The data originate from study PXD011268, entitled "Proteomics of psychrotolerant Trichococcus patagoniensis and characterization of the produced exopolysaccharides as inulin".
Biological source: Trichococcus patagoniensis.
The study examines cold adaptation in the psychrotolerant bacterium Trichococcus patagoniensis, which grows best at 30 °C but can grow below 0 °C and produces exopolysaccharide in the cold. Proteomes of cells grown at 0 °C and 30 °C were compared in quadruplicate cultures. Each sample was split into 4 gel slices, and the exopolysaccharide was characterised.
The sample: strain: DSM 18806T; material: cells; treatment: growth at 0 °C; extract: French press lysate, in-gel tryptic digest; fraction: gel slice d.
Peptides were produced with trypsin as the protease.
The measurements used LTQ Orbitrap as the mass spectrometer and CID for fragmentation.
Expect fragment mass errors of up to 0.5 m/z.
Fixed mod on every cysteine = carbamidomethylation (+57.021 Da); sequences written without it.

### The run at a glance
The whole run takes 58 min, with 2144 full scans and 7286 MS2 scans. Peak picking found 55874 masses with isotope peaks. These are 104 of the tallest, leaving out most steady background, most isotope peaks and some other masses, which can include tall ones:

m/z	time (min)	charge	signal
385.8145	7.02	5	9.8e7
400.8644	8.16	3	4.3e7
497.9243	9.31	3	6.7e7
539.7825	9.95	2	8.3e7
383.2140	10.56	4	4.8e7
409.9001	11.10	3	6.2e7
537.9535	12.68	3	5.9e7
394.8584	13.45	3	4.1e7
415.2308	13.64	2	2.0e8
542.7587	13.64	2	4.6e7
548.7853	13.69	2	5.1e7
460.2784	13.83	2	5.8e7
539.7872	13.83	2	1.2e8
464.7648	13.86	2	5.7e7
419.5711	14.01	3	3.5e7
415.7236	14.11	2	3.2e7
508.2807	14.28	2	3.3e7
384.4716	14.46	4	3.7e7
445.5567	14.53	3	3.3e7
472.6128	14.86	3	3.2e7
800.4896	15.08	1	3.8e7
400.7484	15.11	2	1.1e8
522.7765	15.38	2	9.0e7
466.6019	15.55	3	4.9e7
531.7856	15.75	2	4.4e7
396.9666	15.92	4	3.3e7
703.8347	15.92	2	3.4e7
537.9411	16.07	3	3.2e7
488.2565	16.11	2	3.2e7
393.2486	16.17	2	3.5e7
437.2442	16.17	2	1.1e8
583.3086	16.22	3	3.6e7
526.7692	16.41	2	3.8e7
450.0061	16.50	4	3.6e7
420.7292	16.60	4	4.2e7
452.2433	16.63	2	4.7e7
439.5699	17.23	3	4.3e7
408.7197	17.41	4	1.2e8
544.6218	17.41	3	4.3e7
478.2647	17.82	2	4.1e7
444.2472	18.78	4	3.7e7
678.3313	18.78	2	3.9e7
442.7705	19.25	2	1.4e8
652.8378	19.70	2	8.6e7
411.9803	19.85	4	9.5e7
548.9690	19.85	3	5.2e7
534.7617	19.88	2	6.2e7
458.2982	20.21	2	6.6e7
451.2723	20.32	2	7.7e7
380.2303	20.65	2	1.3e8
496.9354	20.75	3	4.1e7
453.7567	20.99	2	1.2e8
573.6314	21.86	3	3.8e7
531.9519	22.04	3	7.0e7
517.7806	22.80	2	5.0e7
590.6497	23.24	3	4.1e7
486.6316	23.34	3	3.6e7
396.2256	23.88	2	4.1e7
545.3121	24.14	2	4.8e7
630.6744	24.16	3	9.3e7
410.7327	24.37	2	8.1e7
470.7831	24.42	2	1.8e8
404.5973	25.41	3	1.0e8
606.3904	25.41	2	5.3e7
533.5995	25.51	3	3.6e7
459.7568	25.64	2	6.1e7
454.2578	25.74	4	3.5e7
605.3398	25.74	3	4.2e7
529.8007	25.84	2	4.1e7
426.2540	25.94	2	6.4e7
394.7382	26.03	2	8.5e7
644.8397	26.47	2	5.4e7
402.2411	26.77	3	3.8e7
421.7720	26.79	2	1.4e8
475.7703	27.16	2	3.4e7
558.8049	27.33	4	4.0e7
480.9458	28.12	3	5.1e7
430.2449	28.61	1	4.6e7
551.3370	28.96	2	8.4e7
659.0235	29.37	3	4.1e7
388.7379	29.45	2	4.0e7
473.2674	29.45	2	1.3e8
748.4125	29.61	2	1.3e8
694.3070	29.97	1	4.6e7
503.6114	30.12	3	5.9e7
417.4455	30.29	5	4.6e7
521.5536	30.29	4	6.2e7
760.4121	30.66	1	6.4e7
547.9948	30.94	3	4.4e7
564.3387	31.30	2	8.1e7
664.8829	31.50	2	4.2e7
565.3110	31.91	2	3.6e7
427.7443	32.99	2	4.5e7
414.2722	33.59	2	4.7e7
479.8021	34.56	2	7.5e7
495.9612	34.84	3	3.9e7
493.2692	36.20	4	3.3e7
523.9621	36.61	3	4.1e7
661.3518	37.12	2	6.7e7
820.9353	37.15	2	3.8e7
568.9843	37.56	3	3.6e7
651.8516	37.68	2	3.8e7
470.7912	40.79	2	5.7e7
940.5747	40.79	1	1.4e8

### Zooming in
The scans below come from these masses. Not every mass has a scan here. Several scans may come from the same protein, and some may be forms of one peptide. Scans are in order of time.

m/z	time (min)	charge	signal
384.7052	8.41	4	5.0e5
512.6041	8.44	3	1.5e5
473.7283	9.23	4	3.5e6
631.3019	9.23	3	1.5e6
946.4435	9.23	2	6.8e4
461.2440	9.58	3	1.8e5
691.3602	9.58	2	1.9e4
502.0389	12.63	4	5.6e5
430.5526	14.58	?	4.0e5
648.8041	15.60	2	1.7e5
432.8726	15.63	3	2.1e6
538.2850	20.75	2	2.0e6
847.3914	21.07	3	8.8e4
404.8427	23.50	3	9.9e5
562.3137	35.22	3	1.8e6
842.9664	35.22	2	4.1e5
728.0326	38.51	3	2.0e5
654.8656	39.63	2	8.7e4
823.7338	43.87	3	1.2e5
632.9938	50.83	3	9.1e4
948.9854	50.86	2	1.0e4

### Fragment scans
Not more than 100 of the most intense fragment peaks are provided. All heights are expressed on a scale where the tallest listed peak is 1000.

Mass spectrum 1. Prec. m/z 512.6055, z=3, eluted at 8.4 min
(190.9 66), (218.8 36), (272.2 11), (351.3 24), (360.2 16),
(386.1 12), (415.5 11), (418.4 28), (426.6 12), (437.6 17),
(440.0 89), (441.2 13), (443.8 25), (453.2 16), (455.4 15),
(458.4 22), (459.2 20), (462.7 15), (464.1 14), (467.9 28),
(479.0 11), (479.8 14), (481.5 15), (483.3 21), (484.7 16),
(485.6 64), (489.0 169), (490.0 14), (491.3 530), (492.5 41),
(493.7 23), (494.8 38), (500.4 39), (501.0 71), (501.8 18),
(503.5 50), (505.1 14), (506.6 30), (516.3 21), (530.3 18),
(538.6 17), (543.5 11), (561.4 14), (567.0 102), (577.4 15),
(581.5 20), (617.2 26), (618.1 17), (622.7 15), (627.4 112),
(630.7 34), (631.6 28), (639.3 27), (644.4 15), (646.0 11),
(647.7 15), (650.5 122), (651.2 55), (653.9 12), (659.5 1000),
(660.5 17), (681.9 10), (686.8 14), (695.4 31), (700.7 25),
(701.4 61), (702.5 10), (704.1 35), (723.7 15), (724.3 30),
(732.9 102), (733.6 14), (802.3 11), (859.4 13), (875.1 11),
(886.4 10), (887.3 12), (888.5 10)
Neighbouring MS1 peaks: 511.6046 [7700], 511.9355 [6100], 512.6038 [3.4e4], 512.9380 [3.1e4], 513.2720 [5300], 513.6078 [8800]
Candidates, best first:
#1 AFGKVM[Oxidation]GQGQGPSKK, probability 99%
Peak identities: 516.3 -> y5, 701.4 -> y7, 351.3 -> y7 2+, 443.8 -> y9 2+, 567.0 -> y11 2+, 659.5 -> y13 2+, 440.0 -> y13 3+, 732.9 -> y14 2+, 489.0 -> y14 3+, 503.5 -> b5, 650.5 -> b6, 418.4 -> b8 2+, 695.4 -> b14 2+, 627.4 -> y6-NH3, 702.5 -> y7 isotope

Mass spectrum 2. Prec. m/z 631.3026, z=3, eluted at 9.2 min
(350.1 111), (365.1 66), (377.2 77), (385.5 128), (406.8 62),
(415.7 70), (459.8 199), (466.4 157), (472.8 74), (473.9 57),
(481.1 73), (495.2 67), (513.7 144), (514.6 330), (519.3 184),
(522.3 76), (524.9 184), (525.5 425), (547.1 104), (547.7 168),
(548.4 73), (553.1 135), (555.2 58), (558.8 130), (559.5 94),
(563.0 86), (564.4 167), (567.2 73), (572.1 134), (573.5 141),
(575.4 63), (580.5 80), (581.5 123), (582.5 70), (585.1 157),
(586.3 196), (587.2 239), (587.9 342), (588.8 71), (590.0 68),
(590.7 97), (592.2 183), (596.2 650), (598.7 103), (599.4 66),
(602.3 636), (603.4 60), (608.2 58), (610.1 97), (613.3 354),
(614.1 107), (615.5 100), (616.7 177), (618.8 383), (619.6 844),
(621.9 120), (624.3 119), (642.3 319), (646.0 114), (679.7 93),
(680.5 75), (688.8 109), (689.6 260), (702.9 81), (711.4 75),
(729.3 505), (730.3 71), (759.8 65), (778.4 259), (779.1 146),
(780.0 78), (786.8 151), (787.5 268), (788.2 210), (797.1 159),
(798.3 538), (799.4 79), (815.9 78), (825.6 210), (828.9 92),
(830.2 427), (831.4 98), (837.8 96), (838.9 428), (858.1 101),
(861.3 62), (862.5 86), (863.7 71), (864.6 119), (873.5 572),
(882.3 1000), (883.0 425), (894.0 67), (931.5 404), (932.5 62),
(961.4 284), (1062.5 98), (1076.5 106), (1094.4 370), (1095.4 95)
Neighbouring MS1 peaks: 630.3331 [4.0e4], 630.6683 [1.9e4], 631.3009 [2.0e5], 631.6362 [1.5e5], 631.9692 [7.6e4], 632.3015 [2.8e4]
Candidates, best first:
#1 KSTGNNPVYTTSGERGHS, probability 99%
Peak identities: 585.1 -> y5, 642.3 -> y6, 729.3 -> y7, 830.2 -> y8, 415.7 -> y8 2+, 931.5 -> y9, 466.4 -> y9 2+, 1094.4 -> y10, 547.7 -> y10 2+, 702.9 -> y13 2+, 759.8 -> y14 2+, 838.9 -> y16 2+, 882.3 -> y17 2+, 602.3 -> b6, 350.1 -> b7 2+, 798.3 -> b8, 961.4 -> b9, 1062.5 -> b10, 797.1 -> b15 2+, 825.6 -> b16 2+, 894.0 -> b17 2+, 596.2 -> b17 3+, 567.2 -> y5-H2O, 603.4 -> b6 isotope, 730.3 -> y7 isotope, 799.4 -> b8 isotope, 831.4 -> y8 isotope, 932.5 -> y9 isotope, 1095.4 -> y10 isotope

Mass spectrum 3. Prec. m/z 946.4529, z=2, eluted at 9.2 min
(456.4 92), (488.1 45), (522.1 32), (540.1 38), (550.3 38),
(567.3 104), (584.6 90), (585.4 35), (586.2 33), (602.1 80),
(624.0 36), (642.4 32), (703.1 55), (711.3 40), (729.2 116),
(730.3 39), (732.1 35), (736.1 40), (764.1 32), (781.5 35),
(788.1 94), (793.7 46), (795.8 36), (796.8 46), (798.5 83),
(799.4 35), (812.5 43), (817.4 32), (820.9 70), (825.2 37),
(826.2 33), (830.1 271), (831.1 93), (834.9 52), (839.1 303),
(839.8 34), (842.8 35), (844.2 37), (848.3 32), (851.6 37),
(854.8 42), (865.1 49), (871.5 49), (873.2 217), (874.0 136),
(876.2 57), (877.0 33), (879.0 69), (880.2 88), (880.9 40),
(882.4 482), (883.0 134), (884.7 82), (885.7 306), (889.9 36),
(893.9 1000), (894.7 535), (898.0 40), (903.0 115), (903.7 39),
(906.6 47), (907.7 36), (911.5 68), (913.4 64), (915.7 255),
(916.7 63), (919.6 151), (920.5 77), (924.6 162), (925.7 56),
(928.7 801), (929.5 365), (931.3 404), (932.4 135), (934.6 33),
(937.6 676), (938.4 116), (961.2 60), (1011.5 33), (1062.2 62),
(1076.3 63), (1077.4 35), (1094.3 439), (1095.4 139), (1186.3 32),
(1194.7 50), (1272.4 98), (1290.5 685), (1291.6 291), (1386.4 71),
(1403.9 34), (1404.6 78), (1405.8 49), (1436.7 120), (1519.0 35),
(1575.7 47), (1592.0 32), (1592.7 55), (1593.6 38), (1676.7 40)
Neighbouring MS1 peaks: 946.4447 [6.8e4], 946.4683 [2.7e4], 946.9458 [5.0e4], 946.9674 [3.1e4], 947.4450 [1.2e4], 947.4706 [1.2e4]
The same neutral mass as scan 2, in a different charge state and at about the same time. Recurring here: that scan's b8, b17 2+, y7, y8, y9, y10, y16 2+ and y17 2+.
Candidates, best first:
#1 KSTGNNPVYTTSGERGHS, probability 99%
Peak identities: 729.2 -> y7, 830.1 -> y8, 931.3 -> y9, 1094.3 -> y10, 1290.5 -> y12, 1404.6 -> y13, 1676.7 -> y16, 839.1 -> y16 2+, 882.4 -> y17 2+, 488.1 -> b5, 602.1 -> b6, 798.5 -> b8, 1436.7 -> b14, 1592.7 -> b15, 893.9 -> b17 2+, 1076.3 -> y10-H2O, 1272.4 -> y12-H2O, 1386.4 -> y13-H2O, 937.6 -> precursor-H2O 2+, 730.3 -> y7 isotope, 799.4 -> b8 isotope, 831.1 -> y8 isotope, 932.4 -> y9 isotope, 1077.4 -> y10-H2O isotope, 1095.4 -> y10 isotope, 1291.6 -> y12 isotope, 1405.8 -> y13 isotope, 1593.6 -> b15 isotope

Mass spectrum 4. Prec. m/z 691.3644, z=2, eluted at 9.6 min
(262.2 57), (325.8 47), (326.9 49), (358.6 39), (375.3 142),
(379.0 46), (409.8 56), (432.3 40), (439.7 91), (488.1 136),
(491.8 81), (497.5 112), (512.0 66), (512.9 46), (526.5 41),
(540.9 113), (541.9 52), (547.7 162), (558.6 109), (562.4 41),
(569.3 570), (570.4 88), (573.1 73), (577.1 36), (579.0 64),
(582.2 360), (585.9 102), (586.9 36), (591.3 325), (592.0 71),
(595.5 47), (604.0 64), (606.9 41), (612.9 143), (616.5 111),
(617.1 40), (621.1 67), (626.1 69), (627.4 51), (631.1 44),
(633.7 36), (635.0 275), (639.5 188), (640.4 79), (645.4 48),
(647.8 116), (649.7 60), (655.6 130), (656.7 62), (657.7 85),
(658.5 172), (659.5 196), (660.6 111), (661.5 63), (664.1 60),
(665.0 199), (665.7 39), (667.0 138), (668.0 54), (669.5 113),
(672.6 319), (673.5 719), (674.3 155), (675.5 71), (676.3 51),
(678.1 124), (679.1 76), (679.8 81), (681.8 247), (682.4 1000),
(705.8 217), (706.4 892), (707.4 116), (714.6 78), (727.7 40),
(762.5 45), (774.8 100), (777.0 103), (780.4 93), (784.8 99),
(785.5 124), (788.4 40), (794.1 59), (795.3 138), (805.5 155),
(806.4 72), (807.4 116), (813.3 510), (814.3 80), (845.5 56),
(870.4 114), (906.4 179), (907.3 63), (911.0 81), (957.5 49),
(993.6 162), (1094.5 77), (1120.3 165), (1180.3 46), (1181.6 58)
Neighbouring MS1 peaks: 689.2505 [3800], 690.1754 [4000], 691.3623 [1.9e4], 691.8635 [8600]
Candidates, best first:
#1 LSSTSTVHGHLSR, probability 99%
Peak identities: 262.2 -> y2, 375.3 -> y3, 569.3 -> y5, 706.4 -> y6, 805.5 -> y7, 906.4 -> y8, 993.6 -> y9, 497.5 -> y9 2+, 1094.5 -> y10, 1181.6 -> y11, 591.3 -> y11 2+, 635.0 -> y12 2+, 676.3 -> b7, 870.4 -> b9, 788.4 -> y7-NH3, 682.4 -> precursor-H2O 2+, 570.4 -> y5 isotope, 707.4 -> y6 isotope, 806.4 -> y7 isotope, 907.3 -> y8 isotope

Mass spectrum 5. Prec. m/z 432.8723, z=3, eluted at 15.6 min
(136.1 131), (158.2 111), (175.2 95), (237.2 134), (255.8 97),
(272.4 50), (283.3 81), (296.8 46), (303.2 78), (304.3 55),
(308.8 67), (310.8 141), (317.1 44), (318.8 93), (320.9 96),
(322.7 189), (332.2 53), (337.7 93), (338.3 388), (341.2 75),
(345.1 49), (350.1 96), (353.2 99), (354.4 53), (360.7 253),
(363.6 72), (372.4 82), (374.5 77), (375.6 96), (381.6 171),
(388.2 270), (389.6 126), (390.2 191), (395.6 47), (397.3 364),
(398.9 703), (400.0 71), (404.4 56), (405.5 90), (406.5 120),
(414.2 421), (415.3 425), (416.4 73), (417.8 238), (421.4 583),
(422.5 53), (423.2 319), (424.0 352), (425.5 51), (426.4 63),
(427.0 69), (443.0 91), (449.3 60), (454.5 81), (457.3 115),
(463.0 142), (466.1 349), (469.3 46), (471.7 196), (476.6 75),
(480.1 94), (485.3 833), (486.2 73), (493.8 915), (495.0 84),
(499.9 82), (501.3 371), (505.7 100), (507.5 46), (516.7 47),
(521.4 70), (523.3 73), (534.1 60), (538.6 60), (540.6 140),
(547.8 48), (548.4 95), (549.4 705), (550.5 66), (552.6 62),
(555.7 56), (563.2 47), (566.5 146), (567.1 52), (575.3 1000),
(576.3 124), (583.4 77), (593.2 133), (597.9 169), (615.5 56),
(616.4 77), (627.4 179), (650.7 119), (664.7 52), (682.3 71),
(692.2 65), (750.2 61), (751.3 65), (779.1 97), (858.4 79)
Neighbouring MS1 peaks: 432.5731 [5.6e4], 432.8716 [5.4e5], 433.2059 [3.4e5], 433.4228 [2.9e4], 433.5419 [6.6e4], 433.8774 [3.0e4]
Candidates, best first:
#1 FYKENNYYR, probability 98%
Peak identities: 175.2 -> y1, 338.3 -> y2, 501.3 -> y3, 858.4 -> y6, 493.8 -> y7 2+, 575.3 -> y8 2+, 682.3 -> b5, 398.9 -> b6 2+, 480.1 -> b7 2+, 136.1 -> imm(Y)

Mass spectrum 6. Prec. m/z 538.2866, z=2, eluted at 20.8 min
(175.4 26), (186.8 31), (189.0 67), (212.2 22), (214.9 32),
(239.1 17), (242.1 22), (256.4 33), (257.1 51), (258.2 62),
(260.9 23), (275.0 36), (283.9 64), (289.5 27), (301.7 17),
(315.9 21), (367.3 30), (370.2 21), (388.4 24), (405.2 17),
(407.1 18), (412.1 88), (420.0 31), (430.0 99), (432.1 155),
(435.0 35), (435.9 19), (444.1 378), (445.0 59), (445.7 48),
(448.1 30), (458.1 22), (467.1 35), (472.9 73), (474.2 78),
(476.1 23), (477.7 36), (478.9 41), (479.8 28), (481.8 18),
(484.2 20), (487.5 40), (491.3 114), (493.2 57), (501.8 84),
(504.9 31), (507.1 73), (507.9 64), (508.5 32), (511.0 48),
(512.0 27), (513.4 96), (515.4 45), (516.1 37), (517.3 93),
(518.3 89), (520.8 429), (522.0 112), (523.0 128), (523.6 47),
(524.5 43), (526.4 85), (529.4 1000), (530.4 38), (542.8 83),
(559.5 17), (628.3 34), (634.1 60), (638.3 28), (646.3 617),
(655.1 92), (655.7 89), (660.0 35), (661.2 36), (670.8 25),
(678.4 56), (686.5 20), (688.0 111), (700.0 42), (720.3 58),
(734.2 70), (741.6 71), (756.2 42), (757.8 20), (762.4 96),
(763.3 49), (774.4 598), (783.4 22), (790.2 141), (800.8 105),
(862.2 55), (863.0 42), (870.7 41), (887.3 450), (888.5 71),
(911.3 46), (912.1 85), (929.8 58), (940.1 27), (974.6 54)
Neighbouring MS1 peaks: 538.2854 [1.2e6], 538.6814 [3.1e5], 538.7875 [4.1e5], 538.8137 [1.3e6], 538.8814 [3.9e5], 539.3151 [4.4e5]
Candidates, best first:
#1 TSLQEELQK, probability 99%
Peak identities: 275.0 -> y2, 517.3 -> y4, 646.3 -> y5, 774.4 -> y6, 887.3 -> y7, 444.1 -> y7 2+, 189.0 -> b2, 430.0 -> b4, 688.0 -> b6, 257.1 -> y2-H2O, 628.3 -> y5-H2O, 412.1 -> b4-H2O, 911.3 -> b8-H2O, 529.4 -> precursor-H2O 2+

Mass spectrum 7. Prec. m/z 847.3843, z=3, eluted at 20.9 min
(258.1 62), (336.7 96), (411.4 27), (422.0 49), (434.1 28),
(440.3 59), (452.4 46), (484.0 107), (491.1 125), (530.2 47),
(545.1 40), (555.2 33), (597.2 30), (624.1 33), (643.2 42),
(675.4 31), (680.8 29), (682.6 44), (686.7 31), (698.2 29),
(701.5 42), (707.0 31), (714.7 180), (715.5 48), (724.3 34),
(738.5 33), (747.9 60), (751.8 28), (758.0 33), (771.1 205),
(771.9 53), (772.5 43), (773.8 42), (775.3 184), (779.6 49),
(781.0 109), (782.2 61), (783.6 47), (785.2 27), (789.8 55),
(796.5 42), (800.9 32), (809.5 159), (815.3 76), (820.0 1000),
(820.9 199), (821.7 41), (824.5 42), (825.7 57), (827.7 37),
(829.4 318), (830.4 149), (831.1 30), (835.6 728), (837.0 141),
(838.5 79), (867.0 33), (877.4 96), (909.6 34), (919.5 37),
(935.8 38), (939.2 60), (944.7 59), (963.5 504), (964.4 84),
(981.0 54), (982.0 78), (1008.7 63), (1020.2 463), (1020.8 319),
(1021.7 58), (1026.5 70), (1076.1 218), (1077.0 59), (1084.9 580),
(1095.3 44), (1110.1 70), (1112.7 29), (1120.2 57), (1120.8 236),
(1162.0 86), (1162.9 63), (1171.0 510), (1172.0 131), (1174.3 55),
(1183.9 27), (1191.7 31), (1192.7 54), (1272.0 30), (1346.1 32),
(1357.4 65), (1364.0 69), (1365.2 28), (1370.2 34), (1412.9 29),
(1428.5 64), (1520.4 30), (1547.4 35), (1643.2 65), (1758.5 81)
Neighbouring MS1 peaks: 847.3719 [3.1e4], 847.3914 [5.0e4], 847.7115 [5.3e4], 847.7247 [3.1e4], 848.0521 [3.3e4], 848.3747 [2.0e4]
Candidates, best first:
#1 QATAENGDIVIAM[Oxidation]TDDDEATCKR, probability 99%
Peak identities: 1357.4 -> y11, 1428.5 -> y12, 714.7 -> y12 2+, 771.1 -> y13 2+, 877.4 -> y15 2+, 963.5 -> y17 2+, 1020.2 -> y18 2+, 1084.9 -> y19 2+, 1120.8 -> y20 2+, 1171.0 -> y21 2+, 781.0 -> y21 3+, 336.7 -> b7 2+, 1112.7 -> b11, 1076.1 -> y19-H2O 2+, 1162.0 -> y21-H2O 2+

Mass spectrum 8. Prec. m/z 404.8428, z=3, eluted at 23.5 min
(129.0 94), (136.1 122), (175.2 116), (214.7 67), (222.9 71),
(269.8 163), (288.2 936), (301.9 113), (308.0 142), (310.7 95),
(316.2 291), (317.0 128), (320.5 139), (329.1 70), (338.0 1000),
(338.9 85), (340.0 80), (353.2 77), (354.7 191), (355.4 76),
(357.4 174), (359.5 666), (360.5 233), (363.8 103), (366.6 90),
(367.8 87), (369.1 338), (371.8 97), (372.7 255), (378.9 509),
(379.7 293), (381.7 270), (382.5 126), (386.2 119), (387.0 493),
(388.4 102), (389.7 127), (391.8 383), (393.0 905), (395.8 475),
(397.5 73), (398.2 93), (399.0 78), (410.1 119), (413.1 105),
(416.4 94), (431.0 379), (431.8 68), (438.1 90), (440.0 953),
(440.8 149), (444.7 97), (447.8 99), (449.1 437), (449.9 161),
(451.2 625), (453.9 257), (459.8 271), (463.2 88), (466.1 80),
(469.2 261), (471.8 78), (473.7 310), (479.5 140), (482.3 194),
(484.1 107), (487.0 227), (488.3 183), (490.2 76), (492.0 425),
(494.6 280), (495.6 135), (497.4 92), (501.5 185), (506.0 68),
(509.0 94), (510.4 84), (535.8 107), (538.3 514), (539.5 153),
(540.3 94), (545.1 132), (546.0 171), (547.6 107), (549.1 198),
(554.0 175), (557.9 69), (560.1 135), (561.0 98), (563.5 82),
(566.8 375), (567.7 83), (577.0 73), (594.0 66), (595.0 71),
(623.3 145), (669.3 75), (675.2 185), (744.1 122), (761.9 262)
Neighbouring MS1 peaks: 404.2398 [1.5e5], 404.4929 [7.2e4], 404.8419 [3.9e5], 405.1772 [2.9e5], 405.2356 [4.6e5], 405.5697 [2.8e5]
Candidates, best first:
#1 DCHFDSYIR, probability 99%
Peak identities: 175.2 -> y1, 288.2 -> y2, 451.2 -> y3, 538.3 -> y4, 269.8 -> y4 2+, 469.2 -> y7 2+, 413.1 -> b3, 560.1 -> b4, 675.2 -> b5, 338.0 -> b5 2+, 381.7 -> b6 2+, 463.2 -> b7 2+, 329.1 -> b5-H2O 2+, 136.1 -> imm(Y), 539.5 -> y4 isotope

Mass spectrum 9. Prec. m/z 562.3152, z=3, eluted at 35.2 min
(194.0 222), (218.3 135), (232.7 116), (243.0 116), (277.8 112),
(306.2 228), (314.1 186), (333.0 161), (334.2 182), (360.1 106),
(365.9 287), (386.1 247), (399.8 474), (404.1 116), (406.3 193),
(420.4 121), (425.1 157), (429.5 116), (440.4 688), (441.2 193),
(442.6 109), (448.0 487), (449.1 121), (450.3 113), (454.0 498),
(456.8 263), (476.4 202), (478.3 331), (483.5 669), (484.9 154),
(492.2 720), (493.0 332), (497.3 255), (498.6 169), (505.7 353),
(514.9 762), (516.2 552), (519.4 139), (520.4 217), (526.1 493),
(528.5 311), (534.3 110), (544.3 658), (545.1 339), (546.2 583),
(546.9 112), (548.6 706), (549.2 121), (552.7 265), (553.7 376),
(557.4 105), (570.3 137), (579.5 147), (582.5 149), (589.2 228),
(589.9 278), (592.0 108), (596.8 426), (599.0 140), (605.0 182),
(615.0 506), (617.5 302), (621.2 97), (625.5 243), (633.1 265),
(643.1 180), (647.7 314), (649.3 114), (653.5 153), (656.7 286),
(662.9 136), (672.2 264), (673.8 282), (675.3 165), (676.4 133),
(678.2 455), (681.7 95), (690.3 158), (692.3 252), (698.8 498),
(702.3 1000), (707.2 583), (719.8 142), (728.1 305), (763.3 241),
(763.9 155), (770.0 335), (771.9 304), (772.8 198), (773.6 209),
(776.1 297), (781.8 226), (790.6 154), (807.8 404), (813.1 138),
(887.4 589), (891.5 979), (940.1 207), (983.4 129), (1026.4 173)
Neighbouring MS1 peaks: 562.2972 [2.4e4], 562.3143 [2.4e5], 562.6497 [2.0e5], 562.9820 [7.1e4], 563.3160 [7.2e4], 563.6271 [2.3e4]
Candidates, best first:
#1 AAEQKAAQNALESLIK, probability 99%
Peak identities: 589.2 -> y5, 702.3 -> y6, 887.4 -> y8, 579.5 -> y11 2+, 707.2 -> y13 2+, 771.9 -> y14 2+, 807.8 -> y15 2+, 599.0 -> b6, 399.8 -> b8 2+, 456.8 -> b9 2+, 983.4 -> b10, 492.2 -> b10 2+, 548.6 -> b11 2+, 656.7 -> b13 2+, 770.0 -> b15 2+

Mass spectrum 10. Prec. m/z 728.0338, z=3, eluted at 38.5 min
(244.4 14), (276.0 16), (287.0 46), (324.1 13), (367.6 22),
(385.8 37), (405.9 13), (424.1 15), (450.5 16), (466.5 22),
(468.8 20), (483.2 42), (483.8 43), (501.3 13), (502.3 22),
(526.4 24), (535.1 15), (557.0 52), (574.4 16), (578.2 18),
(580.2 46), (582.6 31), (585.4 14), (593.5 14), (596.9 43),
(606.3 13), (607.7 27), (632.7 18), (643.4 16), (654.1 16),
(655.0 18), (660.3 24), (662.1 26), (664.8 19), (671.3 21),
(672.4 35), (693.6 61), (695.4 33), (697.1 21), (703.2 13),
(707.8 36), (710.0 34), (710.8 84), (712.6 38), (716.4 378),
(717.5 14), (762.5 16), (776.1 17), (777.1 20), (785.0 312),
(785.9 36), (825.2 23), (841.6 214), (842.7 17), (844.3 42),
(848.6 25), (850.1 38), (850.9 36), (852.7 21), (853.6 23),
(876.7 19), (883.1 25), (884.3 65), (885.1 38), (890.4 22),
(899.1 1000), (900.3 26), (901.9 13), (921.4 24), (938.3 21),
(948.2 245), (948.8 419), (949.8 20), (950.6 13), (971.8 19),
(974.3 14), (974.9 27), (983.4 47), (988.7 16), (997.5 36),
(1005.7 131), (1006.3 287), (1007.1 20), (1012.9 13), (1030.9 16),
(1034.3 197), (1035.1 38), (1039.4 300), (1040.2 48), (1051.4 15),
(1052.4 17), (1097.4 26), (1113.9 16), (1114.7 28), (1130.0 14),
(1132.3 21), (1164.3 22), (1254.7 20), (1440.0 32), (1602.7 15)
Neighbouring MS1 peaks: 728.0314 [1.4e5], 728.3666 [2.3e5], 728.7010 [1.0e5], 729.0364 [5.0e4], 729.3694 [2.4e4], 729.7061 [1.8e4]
Candidates, best first:
#1 NGDVDIQYILLNEDGPAHAK, probability 99%
Peak identities: 580.2 -> y6, 695.4 -> y7, 938.3 -> y9, 526.4 -> y10 2+, 785.0 -> y14 2+, 841.6 -> y15 2+, 899.1 -> y16 2+, 948.8 -> y17 2+, 1006.3 -> y18 2+, 1034.3 -> y19 2+, 287.0 -> b3, 921.4 -> y9-NH3, 483.2 -> b5-H2O

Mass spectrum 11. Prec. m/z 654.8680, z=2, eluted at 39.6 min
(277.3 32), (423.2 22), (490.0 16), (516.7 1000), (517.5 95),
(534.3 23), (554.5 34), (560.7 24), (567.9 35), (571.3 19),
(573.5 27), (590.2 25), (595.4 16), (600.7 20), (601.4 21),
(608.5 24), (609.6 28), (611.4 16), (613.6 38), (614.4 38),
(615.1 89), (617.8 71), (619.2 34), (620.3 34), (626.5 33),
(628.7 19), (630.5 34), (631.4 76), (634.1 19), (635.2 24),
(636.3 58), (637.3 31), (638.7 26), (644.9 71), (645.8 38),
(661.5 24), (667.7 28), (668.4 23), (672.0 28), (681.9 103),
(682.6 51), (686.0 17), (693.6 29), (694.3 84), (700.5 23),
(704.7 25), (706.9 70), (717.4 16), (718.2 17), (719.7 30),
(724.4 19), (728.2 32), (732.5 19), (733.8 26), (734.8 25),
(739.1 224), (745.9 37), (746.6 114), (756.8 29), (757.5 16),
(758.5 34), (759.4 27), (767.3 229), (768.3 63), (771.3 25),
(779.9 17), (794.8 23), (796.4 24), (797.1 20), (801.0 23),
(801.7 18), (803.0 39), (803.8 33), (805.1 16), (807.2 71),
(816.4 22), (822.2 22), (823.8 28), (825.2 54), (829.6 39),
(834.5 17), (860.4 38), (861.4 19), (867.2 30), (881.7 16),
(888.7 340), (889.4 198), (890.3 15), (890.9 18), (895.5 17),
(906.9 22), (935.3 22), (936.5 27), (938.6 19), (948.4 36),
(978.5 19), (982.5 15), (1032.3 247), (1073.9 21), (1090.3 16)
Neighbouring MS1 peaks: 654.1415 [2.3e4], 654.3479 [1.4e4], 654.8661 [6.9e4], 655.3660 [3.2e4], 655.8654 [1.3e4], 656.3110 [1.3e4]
Candidates, best first:
#1 YLPQIGFETLK, probability 99%
Peak identities: 694.3 -> y6, 807.2 -> y7, 935.3 -> y8, 516.7 -> y9 2+, 615.1 -> b5, 948.4 -> b8, 619.2 -> y5-H2O, 1032.3 -> y9 or b9-NH3

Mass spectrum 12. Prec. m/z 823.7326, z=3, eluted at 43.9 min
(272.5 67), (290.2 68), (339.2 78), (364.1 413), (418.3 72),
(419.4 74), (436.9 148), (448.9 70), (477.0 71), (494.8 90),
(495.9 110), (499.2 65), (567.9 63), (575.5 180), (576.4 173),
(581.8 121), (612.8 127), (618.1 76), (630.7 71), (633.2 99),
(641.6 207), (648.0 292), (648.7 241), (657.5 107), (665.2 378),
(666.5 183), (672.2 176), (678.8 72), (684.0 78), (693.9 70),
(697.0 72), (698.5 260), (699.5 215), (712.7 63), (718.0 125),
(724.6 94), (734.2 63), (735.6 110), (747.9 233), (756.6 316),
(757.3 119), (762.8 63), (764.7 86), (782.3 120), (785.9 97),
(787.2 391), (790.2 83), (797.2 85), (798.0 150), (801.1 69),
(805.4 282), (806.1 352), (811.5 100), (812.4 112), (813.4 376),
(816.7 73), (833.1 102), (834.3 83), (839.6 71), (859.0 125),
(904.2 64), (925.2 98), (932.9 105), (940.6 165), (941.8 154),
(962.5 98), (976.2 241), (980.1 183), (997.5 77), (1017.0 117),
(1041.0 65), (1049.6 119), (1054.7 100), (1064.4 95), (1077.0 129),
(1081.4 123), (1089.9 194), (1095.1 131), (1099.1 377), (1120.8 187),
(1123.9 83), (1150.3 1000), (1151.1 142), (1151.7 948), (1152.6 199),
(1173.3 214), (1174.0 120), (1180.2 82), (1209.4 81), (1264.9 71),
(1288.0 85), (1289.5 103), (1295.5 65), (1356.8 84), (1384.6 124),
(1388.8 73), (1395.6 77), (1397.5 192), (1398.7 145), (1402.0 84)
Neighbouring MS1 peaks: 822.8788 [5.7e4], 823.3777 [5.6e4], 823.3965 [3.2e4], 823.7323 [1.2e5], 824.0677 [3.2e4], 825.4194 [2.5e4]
Candidates, best first:
#1 SNDRGFGFVTVDPN[Deamidated]ESDLFVPR, probability 40%
#2 SNDRGFGFVTVDPNESDLFVPR with an M+1 precursor, probability 15%
Peak identities for the leading candidate: 962.5 -> y8, 1289.5 -> y11, 1388.8 -> y12, 1077.0 -> y19 2+, 339.2 -> b6 2+, 734.2 -> b7, 1081.4 -> b10, 1295.5 -> b12, 697.0 -> b13 2+, 1064.4 -> b10-NH3, 1041.0 -> b19-H2O 2+

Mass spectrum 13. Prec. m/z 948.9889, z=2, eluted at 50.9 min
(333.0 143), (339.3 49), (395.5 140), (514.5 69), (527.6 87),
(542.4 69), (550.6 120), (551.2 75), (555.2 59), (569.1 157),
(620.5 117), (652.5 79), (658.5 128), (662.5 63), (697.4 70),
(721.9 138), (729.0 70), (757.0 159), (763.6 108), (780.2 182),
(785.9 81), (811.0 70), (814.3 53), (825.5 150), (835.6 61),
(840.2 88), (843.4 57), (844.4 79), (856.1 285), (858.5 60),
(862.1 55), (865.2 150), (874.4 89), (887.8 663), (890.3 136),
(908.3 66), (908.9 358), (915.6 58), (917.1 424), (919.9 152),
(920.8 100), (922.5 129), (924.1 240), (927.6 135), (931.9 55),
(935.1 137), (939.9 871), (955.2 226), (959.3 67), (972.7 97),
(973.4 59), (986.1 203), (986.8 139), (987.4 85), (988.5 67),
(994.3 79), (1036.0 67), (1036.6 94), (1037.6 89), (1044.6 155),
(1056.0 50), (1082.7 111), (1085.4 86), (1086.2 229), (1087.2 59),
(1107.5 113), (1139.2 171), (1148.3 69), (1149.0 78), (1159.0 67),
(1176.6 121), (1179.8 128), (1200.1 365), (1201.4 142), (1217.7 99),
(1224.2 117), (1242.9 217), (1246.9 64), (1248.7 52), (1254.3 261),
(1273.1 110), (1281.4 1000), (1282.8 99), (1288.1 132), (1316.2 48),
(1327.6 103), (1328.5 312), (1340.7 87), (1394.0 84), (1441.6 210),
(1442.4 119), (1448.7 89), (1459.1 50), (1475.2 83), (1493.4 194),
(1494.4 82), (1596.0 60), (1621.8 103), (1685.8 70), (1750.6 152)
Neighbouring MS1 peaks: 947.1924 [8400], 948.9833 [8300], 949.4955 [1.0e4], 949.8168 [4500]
Candidates, best first:
#1 QVEVLQYIYEEVQEK, probability 99%
Peak identities: 924.1 -> y7, 1200.1 -> y9, 1328.5 -> y10, 1441.6 -> y11, 569.1 -> b5, 697.4 -> b6, 973.4 -> b8, 1493.4 -> b12, 1750.6 -> b14, 551.2 -> b5-H2O, 955.2 -> b8-H2O, 939.9 -> precursor-H2O 2+, 1494.4 -> b12 isotope

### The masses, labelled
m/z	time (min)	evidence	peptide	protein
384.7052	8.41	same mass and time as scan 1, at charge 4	AFGKVM[Oxidation]GQGQGPSKK	rnc
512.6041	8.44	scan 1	AFGKVM[Oxidation]GQGQGPSKK	rnc
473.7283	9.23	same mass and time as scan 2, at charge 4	KSTGNNPVYTTSGERGHS	General stress protein 13 (A0A2T5IJ48)
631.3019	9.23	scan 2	KSTGNNPVYTTSGERGHS	General stress protein 13 (A0A2T5IJ48)
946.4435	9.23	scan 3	KSTGNNPVYTTSGERGHS	General stress protein 13 (A0A2T5IJ48)
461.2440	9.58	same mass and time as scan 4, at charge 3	LSSTSTVHGHLSR	lexA
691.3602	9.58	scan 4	LSSTSTVHGHLSR	lexA
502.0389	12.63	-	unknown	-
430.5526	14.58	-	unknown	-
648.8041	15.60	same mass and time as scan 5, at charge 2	FYKENNYYR	lexA
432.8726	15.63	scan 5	FYKENNYYR	lexA
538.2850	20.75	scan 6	TSLQEELQK	rnc
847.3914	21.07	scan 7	QATAENGDIVIAM[Oxidation]TDDDEATCKR	lexA
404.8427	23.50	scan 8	DCHFDSYIR	rnc
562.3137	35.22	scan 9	AAEQKAAQNALESLIK	rnc
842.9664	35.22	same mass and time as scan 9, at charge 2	AAEQKAAQNALESLIK	rnc
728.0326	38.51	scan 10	NGDVDIQYILLNEDGPAHAK	rnc
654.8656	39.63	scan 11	YLPQIGFETLK	General stress protein 13 (A0A2T5IJ48)
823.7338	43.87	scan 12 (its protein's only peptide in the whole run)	SNDRGFGFVTVDPN[Deamidated]ESDLFVPR (only a guess)	rnr, if the peptide is right (rests on one peptide)
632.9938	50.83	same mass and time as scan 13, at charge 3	QVEVLQYIYEEVQEK	lexA
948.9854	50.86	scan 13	QVEVLQYIYEEVQEK	lexA

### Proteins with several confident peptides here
- Scans 1, 6, 8, 9 and 10: 5 peptides of Ribonuclease 3 (rnc, A0A2T5IAF0). These scans cover residues 93-101, 163-191 and 199-229 of its 229 residues.
- Scans 2, 3 and 11: 2 peptides of General stress protein 13 (C8U37_112117, A0A2T5IJ48). These scans cover residues 98-108 and 126-143 of its 143 residues.
- Scans 4, 5, 7 and 13: 4 peptides of LexA repressor (lexA, A0A2T5IKB2). These scans cover residues 9-23, 38-50 and 145-176 of its 207 residues.